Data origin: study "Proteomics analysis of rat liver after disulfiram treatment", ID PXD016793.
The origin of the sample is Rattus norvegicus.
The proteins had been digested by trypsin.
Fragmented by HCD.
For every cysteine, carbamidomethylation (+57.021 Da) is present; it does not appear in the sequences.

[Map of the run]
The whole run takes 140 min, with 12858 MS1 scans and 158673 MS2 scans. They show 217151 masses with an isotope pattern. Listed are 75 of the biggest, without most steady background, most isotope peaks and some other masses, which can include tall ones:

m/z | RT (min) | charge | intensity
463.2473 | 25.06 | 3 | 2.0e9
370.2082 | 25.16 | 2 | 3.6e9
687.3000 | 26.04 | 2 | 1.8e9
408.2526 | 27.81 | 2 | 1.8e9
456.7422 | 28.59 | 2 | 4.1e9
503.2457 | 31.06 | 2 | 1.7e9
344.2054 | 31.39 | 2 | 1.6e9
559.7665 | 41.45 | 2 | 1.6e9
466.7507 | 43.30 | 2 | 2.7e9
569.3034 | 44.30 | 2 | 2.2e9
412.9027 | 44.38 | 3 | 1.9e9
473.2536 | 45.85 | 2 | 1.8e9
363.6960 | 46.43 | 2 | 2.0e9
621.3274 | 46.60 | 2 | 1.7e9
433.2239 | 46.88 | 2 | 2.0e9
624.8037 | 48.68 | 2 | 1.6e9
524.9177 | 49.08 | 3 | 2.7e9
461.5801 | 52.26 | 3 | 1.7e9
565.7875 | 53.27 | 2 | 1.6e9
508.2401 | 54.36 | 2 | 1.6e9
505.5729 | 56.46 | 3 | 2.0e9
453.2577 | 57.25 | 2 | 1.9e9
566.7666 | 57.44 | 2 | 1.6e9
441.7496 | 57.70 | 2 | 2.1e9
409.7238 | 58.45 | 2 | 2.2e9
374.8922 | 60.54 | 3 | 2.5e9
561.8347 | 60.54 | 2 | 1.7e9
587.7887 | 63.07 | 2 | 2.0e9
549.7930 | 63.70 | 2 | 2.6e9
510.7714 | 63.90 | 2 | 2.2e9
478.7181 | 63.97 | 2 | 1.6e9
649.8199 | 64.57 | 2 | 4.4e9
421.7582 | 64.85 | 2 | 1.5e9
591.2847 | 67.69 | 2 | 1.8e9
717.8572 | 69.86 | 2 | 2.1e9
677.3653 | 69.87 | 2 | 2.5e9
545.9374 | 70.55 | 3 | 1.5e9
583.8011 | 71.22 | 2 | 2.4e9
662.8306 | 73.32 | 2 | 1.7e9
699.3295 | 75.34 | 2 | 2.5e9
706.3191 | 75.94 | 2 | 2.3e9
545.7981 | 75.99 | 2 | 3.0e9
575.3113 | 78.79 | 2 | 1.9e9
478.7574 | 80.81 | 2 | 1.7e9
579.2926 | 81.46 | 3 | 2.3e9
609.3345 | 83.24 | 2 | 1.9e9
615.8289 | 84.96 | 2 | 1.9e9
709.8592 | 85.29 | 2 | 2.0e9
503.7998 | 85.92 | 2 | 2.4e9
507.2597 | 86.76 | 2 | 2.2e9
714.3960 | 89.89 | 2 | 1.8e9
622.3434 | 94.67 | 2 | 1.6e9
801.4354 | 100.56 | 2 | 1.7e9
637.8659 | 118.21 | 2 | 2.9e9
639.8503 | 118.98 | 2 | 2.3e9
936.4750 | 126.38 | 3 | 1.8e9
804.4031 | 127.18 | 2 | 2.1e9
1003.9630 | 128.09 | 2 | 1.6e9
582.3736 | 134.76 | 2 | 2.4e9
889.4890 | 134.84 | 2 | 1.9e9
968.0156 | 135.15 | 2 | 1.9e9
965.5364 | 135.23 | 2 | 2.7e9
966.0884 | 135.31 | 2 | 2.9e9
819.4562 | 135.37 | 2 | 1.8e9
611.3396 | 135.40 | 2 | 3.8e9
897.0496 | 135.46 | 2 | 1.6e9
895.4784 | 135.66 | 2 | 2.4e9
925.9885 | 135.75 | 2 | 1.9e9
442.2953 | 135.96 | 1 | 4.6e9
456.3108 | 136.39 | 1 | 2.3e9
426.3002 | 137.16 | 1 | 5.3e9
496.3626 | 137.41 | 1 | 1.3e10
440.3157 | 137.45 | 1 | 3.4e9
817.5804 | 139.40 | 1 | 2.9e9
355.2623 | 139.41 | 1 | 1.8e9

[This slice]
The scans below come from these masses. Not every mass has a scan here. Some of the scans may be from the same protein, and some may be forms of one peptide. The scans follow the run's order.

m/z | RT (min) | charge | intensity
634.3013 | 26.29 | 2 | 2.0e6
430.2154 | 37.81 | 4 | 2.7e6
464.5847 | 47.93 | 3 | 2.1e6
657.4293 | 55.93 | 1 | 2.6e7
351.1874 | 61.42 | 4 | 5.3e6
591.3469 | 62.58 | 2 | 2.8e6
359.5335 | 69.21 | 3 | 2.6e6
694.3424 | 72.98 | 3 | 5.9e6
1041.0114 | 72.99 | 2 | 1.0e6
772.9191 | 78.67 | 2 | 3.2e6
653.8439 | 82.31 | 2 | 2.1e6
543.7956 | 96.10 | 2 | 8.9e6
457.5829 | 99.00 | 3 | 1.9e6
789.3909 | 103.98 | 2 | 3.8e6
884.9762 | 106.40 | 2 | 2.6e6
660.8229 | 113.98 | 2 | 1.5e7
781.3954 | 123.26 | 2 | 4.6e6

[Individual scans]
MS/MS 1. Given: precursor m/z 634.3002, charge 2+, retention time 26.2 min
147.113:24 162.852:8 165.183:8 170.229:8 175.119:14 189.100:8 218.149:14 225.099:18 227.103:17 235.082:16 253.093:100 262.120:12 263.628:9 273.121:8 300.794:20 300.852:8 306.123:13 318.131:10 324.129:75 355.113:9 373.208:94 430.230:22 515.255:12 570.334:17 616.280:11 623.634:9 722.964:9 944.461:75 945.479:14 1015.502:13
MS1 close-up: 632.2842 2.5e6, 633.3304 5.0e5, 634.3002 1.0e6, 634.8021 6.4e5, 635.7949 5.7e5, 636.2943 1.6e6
What each peak is: y1 +K (147.113); y2 +A (218.149); y4 +PD (430.230); y10 (944.461); y11 +A (1015.502); b2 +DH (253.093); b3 +A (324.129); b2-H2O (235.082); b3-H2O (306.123); a2 (225.099)
Proposed peptides: {"DHAPGATSTPDAK": "good, 90%"}
Protein: GPRIN family member 3 (Gprin3, A0ABK0LZG4)

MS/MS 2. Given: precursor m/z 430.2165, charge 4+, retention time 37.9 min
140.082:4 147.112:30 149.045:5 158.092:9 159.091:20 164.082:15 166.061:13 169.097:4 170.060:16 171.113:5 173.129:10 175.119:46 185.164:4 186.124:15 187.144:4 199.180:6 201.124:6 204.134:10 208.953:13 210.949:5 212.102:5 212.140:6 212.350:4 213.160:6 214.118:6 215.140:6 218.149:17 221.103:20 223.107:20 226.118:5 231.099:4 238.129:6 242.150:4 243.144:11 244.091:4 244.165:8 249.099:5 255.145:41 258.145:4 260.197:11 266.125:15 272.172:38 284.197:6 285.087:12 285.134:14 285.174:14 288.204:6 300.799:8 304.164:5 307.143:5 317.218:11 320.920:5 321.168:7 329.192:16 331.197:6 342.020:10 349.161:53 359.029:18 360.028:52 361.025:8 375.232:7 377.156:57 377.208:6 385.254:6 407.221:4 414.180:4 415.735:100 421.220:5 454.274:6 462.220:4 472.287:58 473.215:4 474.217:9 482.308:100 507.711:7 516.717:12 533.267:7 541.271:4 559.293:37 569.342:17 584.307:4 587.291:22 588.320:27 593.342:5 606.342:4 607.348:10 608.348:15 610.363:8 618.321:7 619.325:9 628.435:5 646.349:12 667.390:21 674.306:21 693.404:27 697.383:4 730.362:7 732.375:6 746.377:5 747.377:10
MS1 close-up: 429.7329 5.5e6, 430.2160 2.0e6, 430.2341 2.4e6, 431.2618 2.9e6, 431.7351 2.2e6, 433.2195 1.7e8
What each peak is: y1 +R (175.119); y2 +L (288.204); y3 +S (375.232); y4 +P (472.287); y5 +P (569.342); y5(2+) (285.174); y11(2+) (584.307); b2 +FH (285.134); b3 +E (414.180); y1-NH3 (158.092); y4-H2O (454.274); b9-H2O(2+) (516.717)
Proposed peptides: {"FHEHTHSSSVPPSLR": "good, 90%"}
Protein: Peroxisomal acyl-coenzyme A oxidase 3 (Acox3, Q63448)

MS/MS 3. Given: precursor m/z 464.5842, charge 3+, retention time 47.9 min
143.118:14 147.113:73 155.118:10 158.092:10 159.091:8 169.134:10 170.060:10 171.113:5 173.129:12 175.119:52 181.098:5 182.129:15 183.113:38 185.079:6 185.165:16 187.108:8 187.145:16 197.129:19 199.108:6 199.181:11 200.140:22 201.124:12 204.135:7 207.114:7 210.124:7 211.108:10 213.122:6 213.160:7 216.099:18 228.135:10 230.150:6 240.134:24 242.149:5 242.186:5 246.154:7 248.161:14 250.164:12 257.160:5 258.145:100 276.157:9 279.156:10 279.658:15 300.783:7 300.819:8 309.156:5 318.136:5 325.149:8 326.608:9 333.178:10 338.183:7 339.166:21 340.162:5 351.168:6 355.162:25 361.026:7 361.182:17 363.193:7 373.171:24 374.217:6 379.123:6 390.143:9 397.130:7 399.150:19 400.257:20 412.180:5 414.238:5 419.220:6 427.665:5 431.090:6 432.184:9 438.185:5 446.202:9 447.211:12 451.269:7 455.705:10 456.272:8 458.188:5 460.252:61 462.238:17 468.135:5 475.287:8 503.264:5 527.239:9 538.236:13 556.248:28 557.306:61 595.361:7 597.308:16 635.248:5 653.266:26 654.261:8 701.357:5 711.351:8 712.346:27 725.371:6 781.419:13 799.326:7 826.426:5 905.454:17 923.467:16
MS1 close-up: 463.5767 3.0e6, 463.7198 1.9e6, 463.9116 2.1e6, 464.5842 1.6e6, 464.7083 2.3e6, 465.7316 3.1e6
What each peak is: y1 +R (175.119); y3 +TS (363.193); y4 +P (460.252); y5 +H (597.308); y6 +Q (725.371); y7 +T (826.426); y8 +P (923.467); y8(2+) (462.238); b2 +QV (228.135); y1-NH3 (158.092); y8-H2O (905.454); b2-H2O (210.124); b2-NH3 (211.108); b3-H2O (338.183); b3-NH3 (339.166); b4-H2O (451.269); a2 (200.140)
Proposed peptides: {"QVQLPTQHPTSR": "firm, 99%"}
Protein: GPRIN family member 3 (Gprin3, A0ABK0LZG4)

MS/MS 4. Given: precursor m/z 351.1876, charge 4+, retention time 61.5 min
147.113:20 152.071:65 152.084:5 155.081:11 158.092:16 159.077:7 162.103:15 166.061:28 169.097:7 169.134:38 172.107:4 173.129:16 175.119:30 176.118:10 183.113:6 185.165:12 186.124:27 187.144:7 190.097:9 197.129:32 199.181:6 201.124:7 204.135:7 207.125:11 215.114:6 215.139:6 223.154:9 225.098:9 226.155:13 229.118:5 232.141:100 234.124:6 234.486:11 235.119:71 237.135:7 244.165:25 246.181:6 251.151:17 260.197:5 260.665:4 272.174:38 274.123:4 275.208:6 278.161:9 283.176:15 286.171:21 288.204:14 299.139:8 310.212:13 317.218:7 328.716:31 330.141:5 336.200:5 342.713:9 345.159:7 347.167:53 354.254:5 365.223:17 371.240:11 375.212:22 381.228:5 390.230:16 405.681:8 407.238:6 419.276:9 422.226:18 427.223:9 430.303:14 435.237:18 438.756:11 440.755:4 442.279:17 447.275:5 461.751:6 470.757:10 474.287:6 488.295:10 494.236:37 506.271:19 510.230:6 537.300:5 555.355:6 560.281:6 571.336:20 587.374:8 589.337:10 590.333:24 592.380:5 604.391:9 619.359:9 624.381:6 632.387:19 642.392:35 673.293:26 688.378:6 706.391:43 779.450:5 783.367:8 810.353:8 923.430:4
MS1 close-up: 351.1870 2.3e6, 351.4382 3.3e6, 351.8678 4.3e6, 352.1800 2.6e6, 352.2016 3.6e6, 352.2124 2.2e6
What each peak is: no assignments
Proposed peptides: unknown

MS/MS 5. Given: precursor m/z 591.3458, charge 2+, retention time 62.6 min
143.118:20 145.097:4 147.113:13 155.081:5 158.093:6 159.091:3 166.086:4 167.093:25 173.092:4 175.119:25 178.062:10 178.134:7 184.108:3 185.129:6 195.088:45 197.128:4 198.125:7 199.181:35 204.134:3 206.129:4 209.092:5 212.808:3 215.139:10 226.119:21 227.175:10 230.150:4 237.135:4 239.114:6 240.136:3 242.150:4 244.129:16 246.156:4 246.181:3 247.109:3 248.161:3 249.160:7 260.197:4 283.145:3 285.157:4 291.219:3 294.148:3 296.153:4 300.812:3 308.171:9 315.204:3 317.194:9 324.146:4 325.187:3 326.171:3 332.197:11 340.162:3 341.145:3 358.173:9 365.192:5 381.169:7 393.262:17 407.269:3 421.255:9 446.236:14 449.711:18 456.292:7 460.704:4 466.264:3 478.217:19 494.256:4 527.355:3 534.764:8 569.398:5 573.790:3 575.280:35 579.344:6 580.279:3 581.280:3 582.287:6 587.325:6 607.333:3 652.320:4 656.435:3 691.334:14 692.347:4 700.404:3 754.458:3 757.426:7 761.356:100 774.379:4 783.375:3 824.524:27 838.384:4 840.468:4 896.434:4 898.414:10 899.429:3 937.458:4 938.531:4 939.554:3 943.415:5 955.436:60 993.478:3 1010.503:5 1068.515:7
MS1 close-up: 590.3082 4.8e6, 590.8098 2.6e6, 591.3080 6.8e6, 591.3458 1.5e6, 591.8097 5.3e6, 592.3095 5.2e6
What each peak is: y1 +K (147.113); y2 +V (246.181); y5 +PLI (569.398); y6 +S (656.435); y8 +PA (824.524); b2 +DK (244.129); b3 +N (358.173); b2-H2O (226.119); b3-H2O (340.162); b3-NH3 (341.145)
Proposed peptides: {"DKNPASPLIVK": "good, 90%"}
Protein: GPRIN family member 3 (Gprin3, A0ABK0LZG4)
Likely also present: LLGHWEEAAR (2+, m/z 591.31): y1 (175.119); b2 (227.175); y2 (246.156); y3 (317.194); b4 (421.255); y4 (446.236); y5 (575.280); b5 (607.333); y6 (761.356); y7 (898.414); y8 (955.436); y9 (1068.515)

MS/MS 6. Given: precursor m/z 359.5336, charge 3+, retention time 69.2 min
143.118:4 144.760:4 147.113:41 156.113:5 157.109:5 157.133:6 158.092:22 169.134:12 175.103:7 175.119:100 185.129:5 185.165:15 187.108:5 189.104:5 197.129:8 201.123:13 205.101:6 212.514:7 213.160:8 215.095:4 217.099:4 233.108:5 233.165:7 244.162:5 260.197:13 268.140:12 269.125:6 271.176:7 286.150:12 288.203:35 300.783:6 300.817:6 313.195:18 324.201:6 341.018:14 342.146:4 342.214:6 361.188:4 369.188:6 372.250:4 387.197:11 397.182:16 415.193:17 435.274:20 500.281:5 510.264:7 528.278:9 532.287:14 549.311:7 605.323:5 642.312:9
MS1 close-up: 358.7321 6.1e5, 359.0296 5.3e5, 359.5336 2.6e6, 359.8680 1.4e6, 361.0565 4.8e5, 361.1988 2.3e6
What each peak is: y1 +R (175.119); y2 +L (288.203); y3 +F (435.274); y4 +N (549.311); b2 +ER (286.150); b3 +E (415.193); b4 +L (528.278); b5 +N (642.312); y1-H2O (157.109); y1-NH3 (158.092); y2-NH3 (271.176); y4-NH3 (532.287); b2-H2O (268.140); b2-NH3 (269.125); b3-H2O (397.182); b4-H2O (510.264); a3 (387.197); a4 (500.281)
Proposed peptides: {"ERELNFLR": "firm, 99%"}
Protein: Peroxisomal acyl-coenzyme A oxidase 3 (Acox3, Q63448)

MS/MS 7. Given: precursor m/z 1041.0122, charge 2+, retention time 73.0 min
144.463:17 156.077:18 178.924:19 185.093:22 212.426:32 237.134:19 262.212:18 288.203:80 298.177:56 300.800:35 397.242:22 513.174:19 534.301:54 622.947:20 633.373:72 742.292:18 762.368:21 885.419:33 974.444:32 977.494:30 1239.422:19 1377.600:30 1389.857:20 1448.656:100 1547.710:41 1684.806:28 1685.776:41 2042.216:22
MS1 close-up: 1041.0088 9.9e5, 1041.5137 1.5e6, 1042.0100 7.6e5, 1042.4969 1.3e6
What each peak is: y2 +LR (288.203); y6 (762.368); y8 +PD (974.444); y12 (1377.600); y13 +A (1448.656); y14 +V (1547.710); y15 +H (1684.806); b2 +SP (185.093); b3 +L (298.177); b4 +V (397.242); b5 +H (534.301); b6 +V (633.373); internal VH (237.134)
Proposed peptides: {"SPLVHVASSQTPDTEEDLR": "firm, 99%"}
Protein: GPRIN family member 3 (Gprin3, A0ABK0LZG4)

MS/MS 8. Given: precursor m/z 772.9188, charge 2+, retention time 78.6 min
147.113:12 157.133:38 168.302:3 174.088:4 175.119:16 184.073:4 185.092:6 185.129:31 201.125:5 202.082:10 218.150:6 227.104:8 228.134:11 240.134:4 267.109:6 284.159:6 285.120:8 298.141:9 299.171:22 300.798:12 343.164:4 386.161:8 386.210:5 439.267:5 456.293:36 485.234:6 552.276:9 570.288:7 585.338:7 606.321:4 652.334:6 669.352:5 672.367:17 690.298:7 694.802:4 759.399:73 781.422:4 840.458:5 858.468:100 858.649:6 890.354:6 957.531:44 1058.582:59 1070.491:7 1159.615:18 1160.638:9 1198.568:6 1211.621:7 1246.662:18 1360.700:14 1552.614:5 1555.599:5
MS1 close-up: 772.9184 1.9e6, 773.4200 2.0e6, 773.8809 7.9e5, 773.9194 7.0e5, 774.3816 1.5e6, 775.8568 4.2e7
What each peak is: y1 +R (175.119); y4 +PLA (456.293); y5 +E (585.338); y6 +S (672.367); y7 +S (759.399); y8 +V (858.468); y9 +V (957.531); y10 +T (1058.582); y12 +ST (1246.662); y13 +N (1360.700); b2 +AI (185.129); b3 +N (299.171); y4-NH3 (439.267); y8-H2O (840.458); b6-H2O (570.288); b7-H2O (669.352); a2 (157.133); internal NS-CO (174.088); internal NS-H2O (184.073); internal TV (201.125); internal NS (202.082); internal EP (227.104); internal IN (228.134)
Proposed peptides: {"AINSTTVVSSEPLAR": "firm, 99%"}
Protein: GPRIN family member 3 (Gprin3, A0ABK0LZG4)

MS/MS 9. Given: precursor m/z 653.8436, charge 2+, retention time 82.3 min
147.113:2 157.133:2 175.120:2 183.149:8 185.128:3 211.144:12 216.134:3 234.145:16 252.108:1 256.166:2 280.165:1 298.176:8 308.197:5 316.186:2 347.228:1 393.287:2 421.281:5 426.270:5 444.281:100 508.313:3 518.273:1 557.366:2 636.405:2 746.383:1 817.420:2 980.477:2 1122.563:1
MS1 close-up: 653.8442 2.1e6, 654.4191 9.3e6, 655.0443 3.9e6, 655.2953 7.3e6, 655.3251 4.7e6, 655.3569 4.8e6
What each peak is: y1 +K (147.113); y2 +S (234.145); y4 +HF (518.273); y6 +LD (746.383); y7 +A (817.420); y8 +Y (980.477); y10 +AA (1122.563); b2 +LA (185.128); b3 +A (256.166); y2-H2O (216.134); a2 (157.133)
Proposed peptides: {"LAAAYALDHFSK": "firm, 99%"}
Protein: Peroxisomal acyl-coenzyme A oxidase 3 (Acox3, Q63448)

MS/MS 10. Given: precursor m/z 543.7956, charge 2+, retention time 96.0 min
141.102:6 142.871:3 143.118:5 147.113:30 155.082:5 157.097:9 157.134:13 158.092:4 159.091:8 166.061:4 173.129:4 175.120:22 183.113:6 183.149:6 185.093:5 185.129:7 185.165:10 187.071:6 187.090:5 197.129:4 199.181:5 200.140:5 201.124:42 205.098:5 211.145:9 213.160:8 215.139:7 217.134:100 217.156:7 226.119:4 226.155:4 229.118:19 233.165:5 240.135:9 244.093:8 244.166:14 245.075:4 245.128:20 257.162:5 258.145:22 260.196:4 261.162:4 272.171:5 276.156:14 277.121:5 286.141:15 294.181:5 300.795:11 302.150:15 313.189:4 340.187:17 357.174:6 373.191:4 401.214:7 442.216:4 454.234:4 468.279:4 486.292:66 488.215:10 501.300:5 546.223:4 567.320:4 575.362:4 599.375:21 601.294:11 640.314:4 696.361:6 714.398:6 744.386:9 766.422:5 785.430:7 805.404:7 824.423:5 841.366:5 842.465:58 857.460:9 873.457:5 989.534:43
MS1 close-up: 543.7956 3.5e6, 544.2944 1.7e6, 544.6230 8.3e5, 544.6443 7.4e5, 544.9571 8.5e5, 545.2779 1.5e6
What each peak is: y1 +K (147.113); y2 +E (276.156); y4 +PL (486.292); y5 +L (599.375); y6 +D (714.398); y7 +A (785.430); y8 +G (842.465); y9 +F (989.534); b2 +PF (245.128); b3 +G (302.150); b4 +A (373.191); b5 +D (488.215); b6 +L (601.294); y2-H2O (258.145); y4-H2O (468.279); a2 (217.134); internal LP-CO (183.149); internal AD (187.071); internal DL-CO (201.124); internal FG (205.098); internal LP (211.145); internal DL (229.118); internal GAD (244.093); internal PLE (340.187); internal GADL (357.174)
Proposed peptides: {"PFGADLPLEK": "firm, 99%"}
Protein: Peroxisomal acyl-coenzyme A oxidase 3 (Acox3, Q63448)

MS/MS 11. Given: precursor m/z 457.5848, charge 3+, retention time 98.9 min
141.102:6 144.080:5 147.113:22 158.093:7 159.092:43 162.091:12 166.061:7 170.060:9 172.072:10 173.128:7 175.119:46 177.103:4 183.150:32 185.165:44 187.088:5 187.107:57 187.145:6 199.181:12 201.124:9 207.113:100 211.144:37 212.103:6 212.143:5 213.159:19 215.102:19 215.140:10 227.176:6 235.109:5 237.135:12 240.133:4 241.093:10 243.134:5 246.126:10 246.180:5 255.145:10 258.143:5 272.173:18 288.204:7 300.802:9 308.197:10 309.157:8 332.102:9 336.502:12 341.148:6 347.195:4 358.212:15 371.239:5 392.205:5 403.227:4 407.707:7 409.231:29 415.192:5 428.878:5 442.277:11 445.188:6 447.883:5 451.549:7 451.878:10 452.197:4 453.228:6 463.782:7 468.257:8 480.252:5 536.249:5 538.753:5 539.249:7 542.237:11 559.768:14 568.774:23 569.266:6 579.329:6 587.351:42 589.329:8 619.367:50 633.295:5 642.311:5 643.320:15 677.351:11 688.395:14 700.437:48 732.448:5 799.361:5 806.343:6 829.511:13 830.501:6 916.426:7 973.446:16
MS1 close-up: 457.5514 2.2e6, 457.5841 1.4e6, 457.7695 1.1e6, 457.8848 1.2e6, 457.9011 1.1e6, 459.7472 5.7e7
What each peak is: y1 +R (175.119); y3 +PH (409.231); y5 +PL (619.367); y6 +L (732.448); y7 +P (829.511); y8(2+) +P (463.782); b2 +GN (172.072); b3 +C (332.102); b4 +L (445.188); b5 +P (542.237); y1-NH3 (158.093); y3-NH3 (392.205); y6-NH3(2+) (358.212)
Proposed peptides: {"GNCLPPLPLPHR": "firm, 98%"}
Protein: Large ribosomal subunit protein bL17m (Mrpl17, Q6PDW6)

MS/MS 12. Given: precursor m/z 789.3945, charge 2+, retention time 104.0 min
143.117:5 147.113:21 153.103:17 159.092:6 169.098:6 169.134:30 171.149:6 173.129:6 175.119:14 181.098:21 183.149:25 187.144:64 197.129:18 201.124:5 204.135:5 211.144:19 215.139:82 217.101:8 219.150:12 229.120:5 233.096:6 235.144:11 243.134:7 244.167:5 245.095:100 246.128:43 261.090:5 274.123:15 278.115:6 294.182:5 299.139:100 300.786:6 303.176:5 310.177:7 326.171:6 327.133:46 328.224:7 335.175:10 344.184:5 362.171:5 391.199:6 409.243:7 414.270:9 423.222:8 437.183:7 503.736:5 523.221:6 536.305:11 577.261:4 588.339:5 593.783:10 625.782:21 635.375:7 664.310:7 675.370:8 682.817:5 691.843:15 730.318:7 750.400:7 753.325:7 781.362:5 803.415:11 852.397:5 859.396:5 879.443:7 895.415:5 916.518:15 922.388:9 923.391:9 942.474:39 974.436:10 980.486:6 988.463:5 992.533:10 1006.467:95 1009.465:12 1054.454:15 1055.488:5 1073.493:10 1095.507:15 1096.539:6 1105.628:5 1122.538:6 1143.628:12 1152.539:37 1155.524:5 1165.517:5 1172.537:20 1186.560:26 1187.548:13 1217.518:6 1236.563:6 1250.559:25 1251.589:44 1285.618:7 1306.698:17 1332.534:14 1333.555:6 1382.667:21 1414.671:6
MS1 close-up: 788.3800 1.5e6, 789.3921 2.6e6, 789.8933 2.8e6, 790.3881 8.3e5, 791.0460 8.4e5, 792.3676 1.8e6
What each peak is: y1 +K (147.113); y2 +G (204.135); y3 +M (335.175); y7 (753.325); y8 +V (852.397); y10 +PG (1006.467); y10(2+) (503.736); y11(2+) +M[Oxidation] (577.261); y12 +P (1250.559); y12(2+) (625.782); b2 +TL (215.139); b3 +L (328.224); y10-CH4SO (942.474); y10-H2O (988.463); y12-CH4SO (1186.560); y12-CH4SO(2+) (593.783); b2-H2O (197.129); a2 (187.144)
Proposed peptides: {"TLLPM[Oxidation]PGVM[Oxidation]VGDMGK": "fair, 65%", "TLLPM[Oxidation]PGVMVGDM[Oxidation]GK": "speculative, 30%"}
Protein: Peroxisomal acyl-coenzyme A oxidase 3 (Acox3, Q63448)
Likely also present: YYVGDTEDVLFEK (2+, m/z 789.37): b2 (327.133); y3 (423.222); y4 (536.305); y5 (635.375); y6 (750.400); y7 (879.443); y10 (1152.539); b10 (1155.524); y12 (1414.671)

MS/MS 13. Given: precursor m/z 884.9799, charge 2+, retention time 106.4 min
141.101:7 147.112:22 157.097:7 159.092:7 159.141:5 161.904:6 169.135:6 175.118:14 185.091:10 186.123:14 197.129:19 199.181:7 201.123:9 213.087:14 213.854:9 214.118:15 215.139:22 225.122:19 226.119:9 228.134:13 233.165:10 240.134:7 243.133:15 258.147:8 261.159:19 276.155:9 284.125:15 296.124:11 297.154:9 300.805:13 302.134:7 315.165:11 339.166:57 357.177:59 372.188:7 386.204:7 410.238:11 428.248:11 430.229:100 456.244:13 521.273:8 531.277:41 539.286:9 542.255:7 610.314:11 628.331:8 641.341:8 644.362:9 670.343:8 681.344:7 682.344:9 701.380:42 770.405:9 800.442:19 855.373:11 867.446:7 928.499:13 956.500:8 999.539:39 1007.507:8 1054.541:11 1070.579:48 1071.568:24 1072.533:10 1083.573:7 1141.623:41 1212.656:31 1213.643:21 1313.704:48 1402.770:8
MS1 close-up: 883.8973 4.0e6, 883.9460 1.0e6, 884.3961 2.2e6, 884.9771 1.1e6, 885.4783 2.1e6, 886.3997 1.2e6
What each peak is: y1 +K (147.112); y2 +E (276.155); y4 +PG (430.229); y5 +T (531.277); y6 +L (644.362); y7 +G (701.380); y8 +V (800.442); y9 +Q (928.499); y10 +A (999.539); y11 +A (1070.579); y12 +A (1141.623); y13 +A (1212.656); y14 +T (1313.704); b2 +EL (243.133); b3 +N (357.177); b4 +V (456.244); b6 +TA (628.331); b8 +AA (770.405); y2-H2O (258.147); y3-H2O (315.165); b2-H2O (225.122); b3-H2O (339.166); b5-H2O (539.286); b6-H2O (610.314); b7-NH3 (682.344); a2 (215.139); a4 (428.248); internal VG (157.097); internal NV-CO (186.123); internal VT (201.123); internal NV (214.118); internal LN (228.134); internal PGE (284.125); internal NVTA (386.204)
Proposed peptides: {"ELNVTAAAAQVGLTPGEK": "firm, 99%"}
Protein: GPRIN family member 3 (Gprin3, A0ABK0LZG4)

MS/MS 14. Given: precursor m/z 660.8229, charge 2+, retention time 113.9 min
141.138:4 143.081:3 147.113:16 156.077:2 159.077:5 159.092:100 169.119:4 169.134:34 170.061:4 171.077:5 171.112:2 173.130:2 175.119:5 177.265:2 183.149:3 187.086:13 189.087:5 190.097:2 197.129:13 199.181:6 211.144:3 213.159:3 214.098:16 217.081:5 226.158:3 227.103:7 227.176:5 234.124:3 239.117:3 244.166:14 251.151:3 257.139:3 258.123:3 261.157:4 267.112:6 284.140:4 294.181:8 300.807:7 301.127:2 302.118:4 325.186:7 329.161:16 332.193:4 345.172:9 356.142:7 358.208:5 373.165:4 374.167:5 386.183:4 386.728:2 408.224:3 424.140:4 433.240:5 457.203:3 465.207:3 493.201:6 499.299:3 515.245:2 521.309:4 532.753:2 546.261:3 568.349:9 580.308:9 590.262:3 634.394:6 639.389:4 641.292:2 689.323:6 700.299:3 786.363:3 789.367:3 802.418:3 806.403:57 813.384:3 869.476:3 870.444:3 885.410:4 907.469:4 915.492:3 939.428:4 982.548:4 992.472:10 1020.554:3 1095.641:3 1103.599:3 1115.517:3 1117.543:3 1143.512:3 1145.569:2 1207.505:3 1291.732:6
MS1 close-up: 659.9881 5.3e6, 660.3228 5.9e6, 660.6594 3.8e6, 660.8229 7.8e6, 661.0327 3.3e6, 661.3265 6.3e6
What each peak is: y1 +K (147.113); y2 +N (261.157); y3 +A (332.193); y4 +T (433.240); y5 +F (580.308); y7 +PE (806.403); b2 +AA (143.081); b3 +W (329.161); internal PEF (374.167); immonium W (159.092)
Proposed peptides: {"AAWWPEFTANK": "firm, 99%"}
Protein: Peroxisomal acyl-coenzyme A oxidase 3 (Acox3, Q63448)
Likely also present: TDYDRYVM[Oxidation]FHLINFK (3+, m/z 659.99): b2 (217.081); y2 (294.181); y3 (408.224); y4 (521.309); y5 (634.394); b9 (1207.505)

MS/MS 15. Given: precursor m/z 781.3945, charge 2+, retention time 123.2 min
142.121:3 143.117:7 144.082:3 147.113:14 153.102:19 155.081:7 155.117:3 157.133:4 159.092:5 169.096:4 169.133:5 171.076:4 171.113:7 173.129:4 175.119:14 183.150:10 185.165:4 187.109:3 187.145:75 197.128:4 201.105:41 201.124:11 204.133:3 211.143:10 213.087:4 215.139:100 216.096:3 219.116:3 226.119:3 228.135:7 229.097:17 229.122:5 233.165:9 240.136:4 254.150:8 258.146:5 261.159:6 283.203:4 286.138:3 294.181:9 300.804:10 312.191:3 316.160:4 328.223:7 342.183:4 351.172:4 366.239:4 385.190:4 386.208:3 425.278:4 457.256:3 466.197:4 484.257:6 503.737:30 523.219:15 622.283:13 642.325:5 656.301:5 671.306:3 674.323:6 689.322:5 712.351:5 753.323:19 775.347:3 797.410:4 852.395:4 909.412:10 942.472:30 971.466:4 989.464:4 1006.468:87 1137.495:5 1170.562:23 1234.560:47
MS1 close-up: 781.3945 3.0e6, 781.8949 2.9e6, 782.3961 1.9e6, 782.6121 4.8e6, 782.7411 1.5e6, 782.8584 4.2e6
What each peak is: y1 +K (147.113); y2 +G (204.133); y3 +M[Oxidation] (351.172); y4 +D (466.197); y5 +G (523.219); y6 +V (622.283); y7 +M (753.323); y8 +V (852.395); y9 +G (909.412); y10 +P (1006.468); y10(2+) (503.737); y11 +M (1137.495); y12 +P (1234.560); y13(2+) +L (674.323); b2 +TL (215.139); b3 +L (328.223); b4 +P (425.278); y2-NH3 (187.109); y10-CH4SO (942.472); y12-CH4SO (1170.562); y13-CH4SO(2+) (642.325); b2-H2O (197.128); a2 (187.145); internal PG (155.081); internal LP-CO (183.150); internal LP (211.143); internal PGV (254.150); internal LPM (342.183); internal MPGV (385.190); internal PGVMV (484.257)
Proposed peptides: {"TLLPMPGVMVGDM[Oxidation]GK": "firm, 99%"}
Protein: Peroxisomal acyl-coenzyme A oxidase 3 (Acox3, Q63448)

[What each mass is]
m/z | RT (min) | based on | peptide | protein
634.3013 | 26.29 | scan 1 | DHAPGATSTPDAK | Gprin3
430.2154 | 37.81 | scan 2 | FHEHTHSSSVPPSLR | Acox3
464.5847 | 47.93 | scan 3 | QVQLPTQHPTSR | Gprin3
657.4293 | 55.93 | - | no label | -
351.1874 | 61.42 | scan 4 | no label | -
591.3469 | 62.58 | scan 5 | DKNPASPLIVK | Gprin3
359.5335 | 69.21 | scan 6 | ERELNFLR | Acox3
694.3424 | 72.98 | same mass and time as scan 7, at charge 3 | SPLVHVASSQTPDTEEDLR | Gprin3
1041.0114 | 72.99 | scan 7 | SPLVHVASSQTPDTEEDLR | Gprin3
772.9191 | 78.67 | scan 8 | AINSTTVVSSEPLAR | Gprin3
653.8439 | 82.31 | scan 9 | LAAAYALDHFSK | Acox3
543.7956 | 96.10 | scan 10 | PFGADLPLEK | Acox3
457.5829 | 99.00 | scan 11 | GNCLPPLPLPHR | Mrpl17
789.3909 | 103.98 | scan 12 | TLLPM[Oxidation]PGVM[Oxidation]VGDMGK (site uncertain) | Acox3
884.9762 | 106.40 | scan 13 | ELNVTAAAAQVGLTPGEK | Gprin3
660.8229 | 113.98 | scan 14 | AAWWPEFTANK | Acox3
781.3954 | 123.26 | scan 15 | TLLPMPGVMVGDM[Oxidation]GK | Acox3

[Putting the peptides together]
- Scans 1, 3, 5, 7, 8 and 13: 6 peptides of GPRIN family member 3 (Gprin3, A0ABK0LZG4). These scans cover residues 272-286, 328-339, 468-486, 580-603 and 682-699 of its 812 residues.
- Scans 2, 6, 9, 10, 12, 14 and 15: 6 peptides of Peroxisomal acyl-coenzyme A oxidase 3 (Acox3, Q63448). These scans cover residues 64-81, 235-249, 360-371, 571-585 and 680-690 of its 700 residues.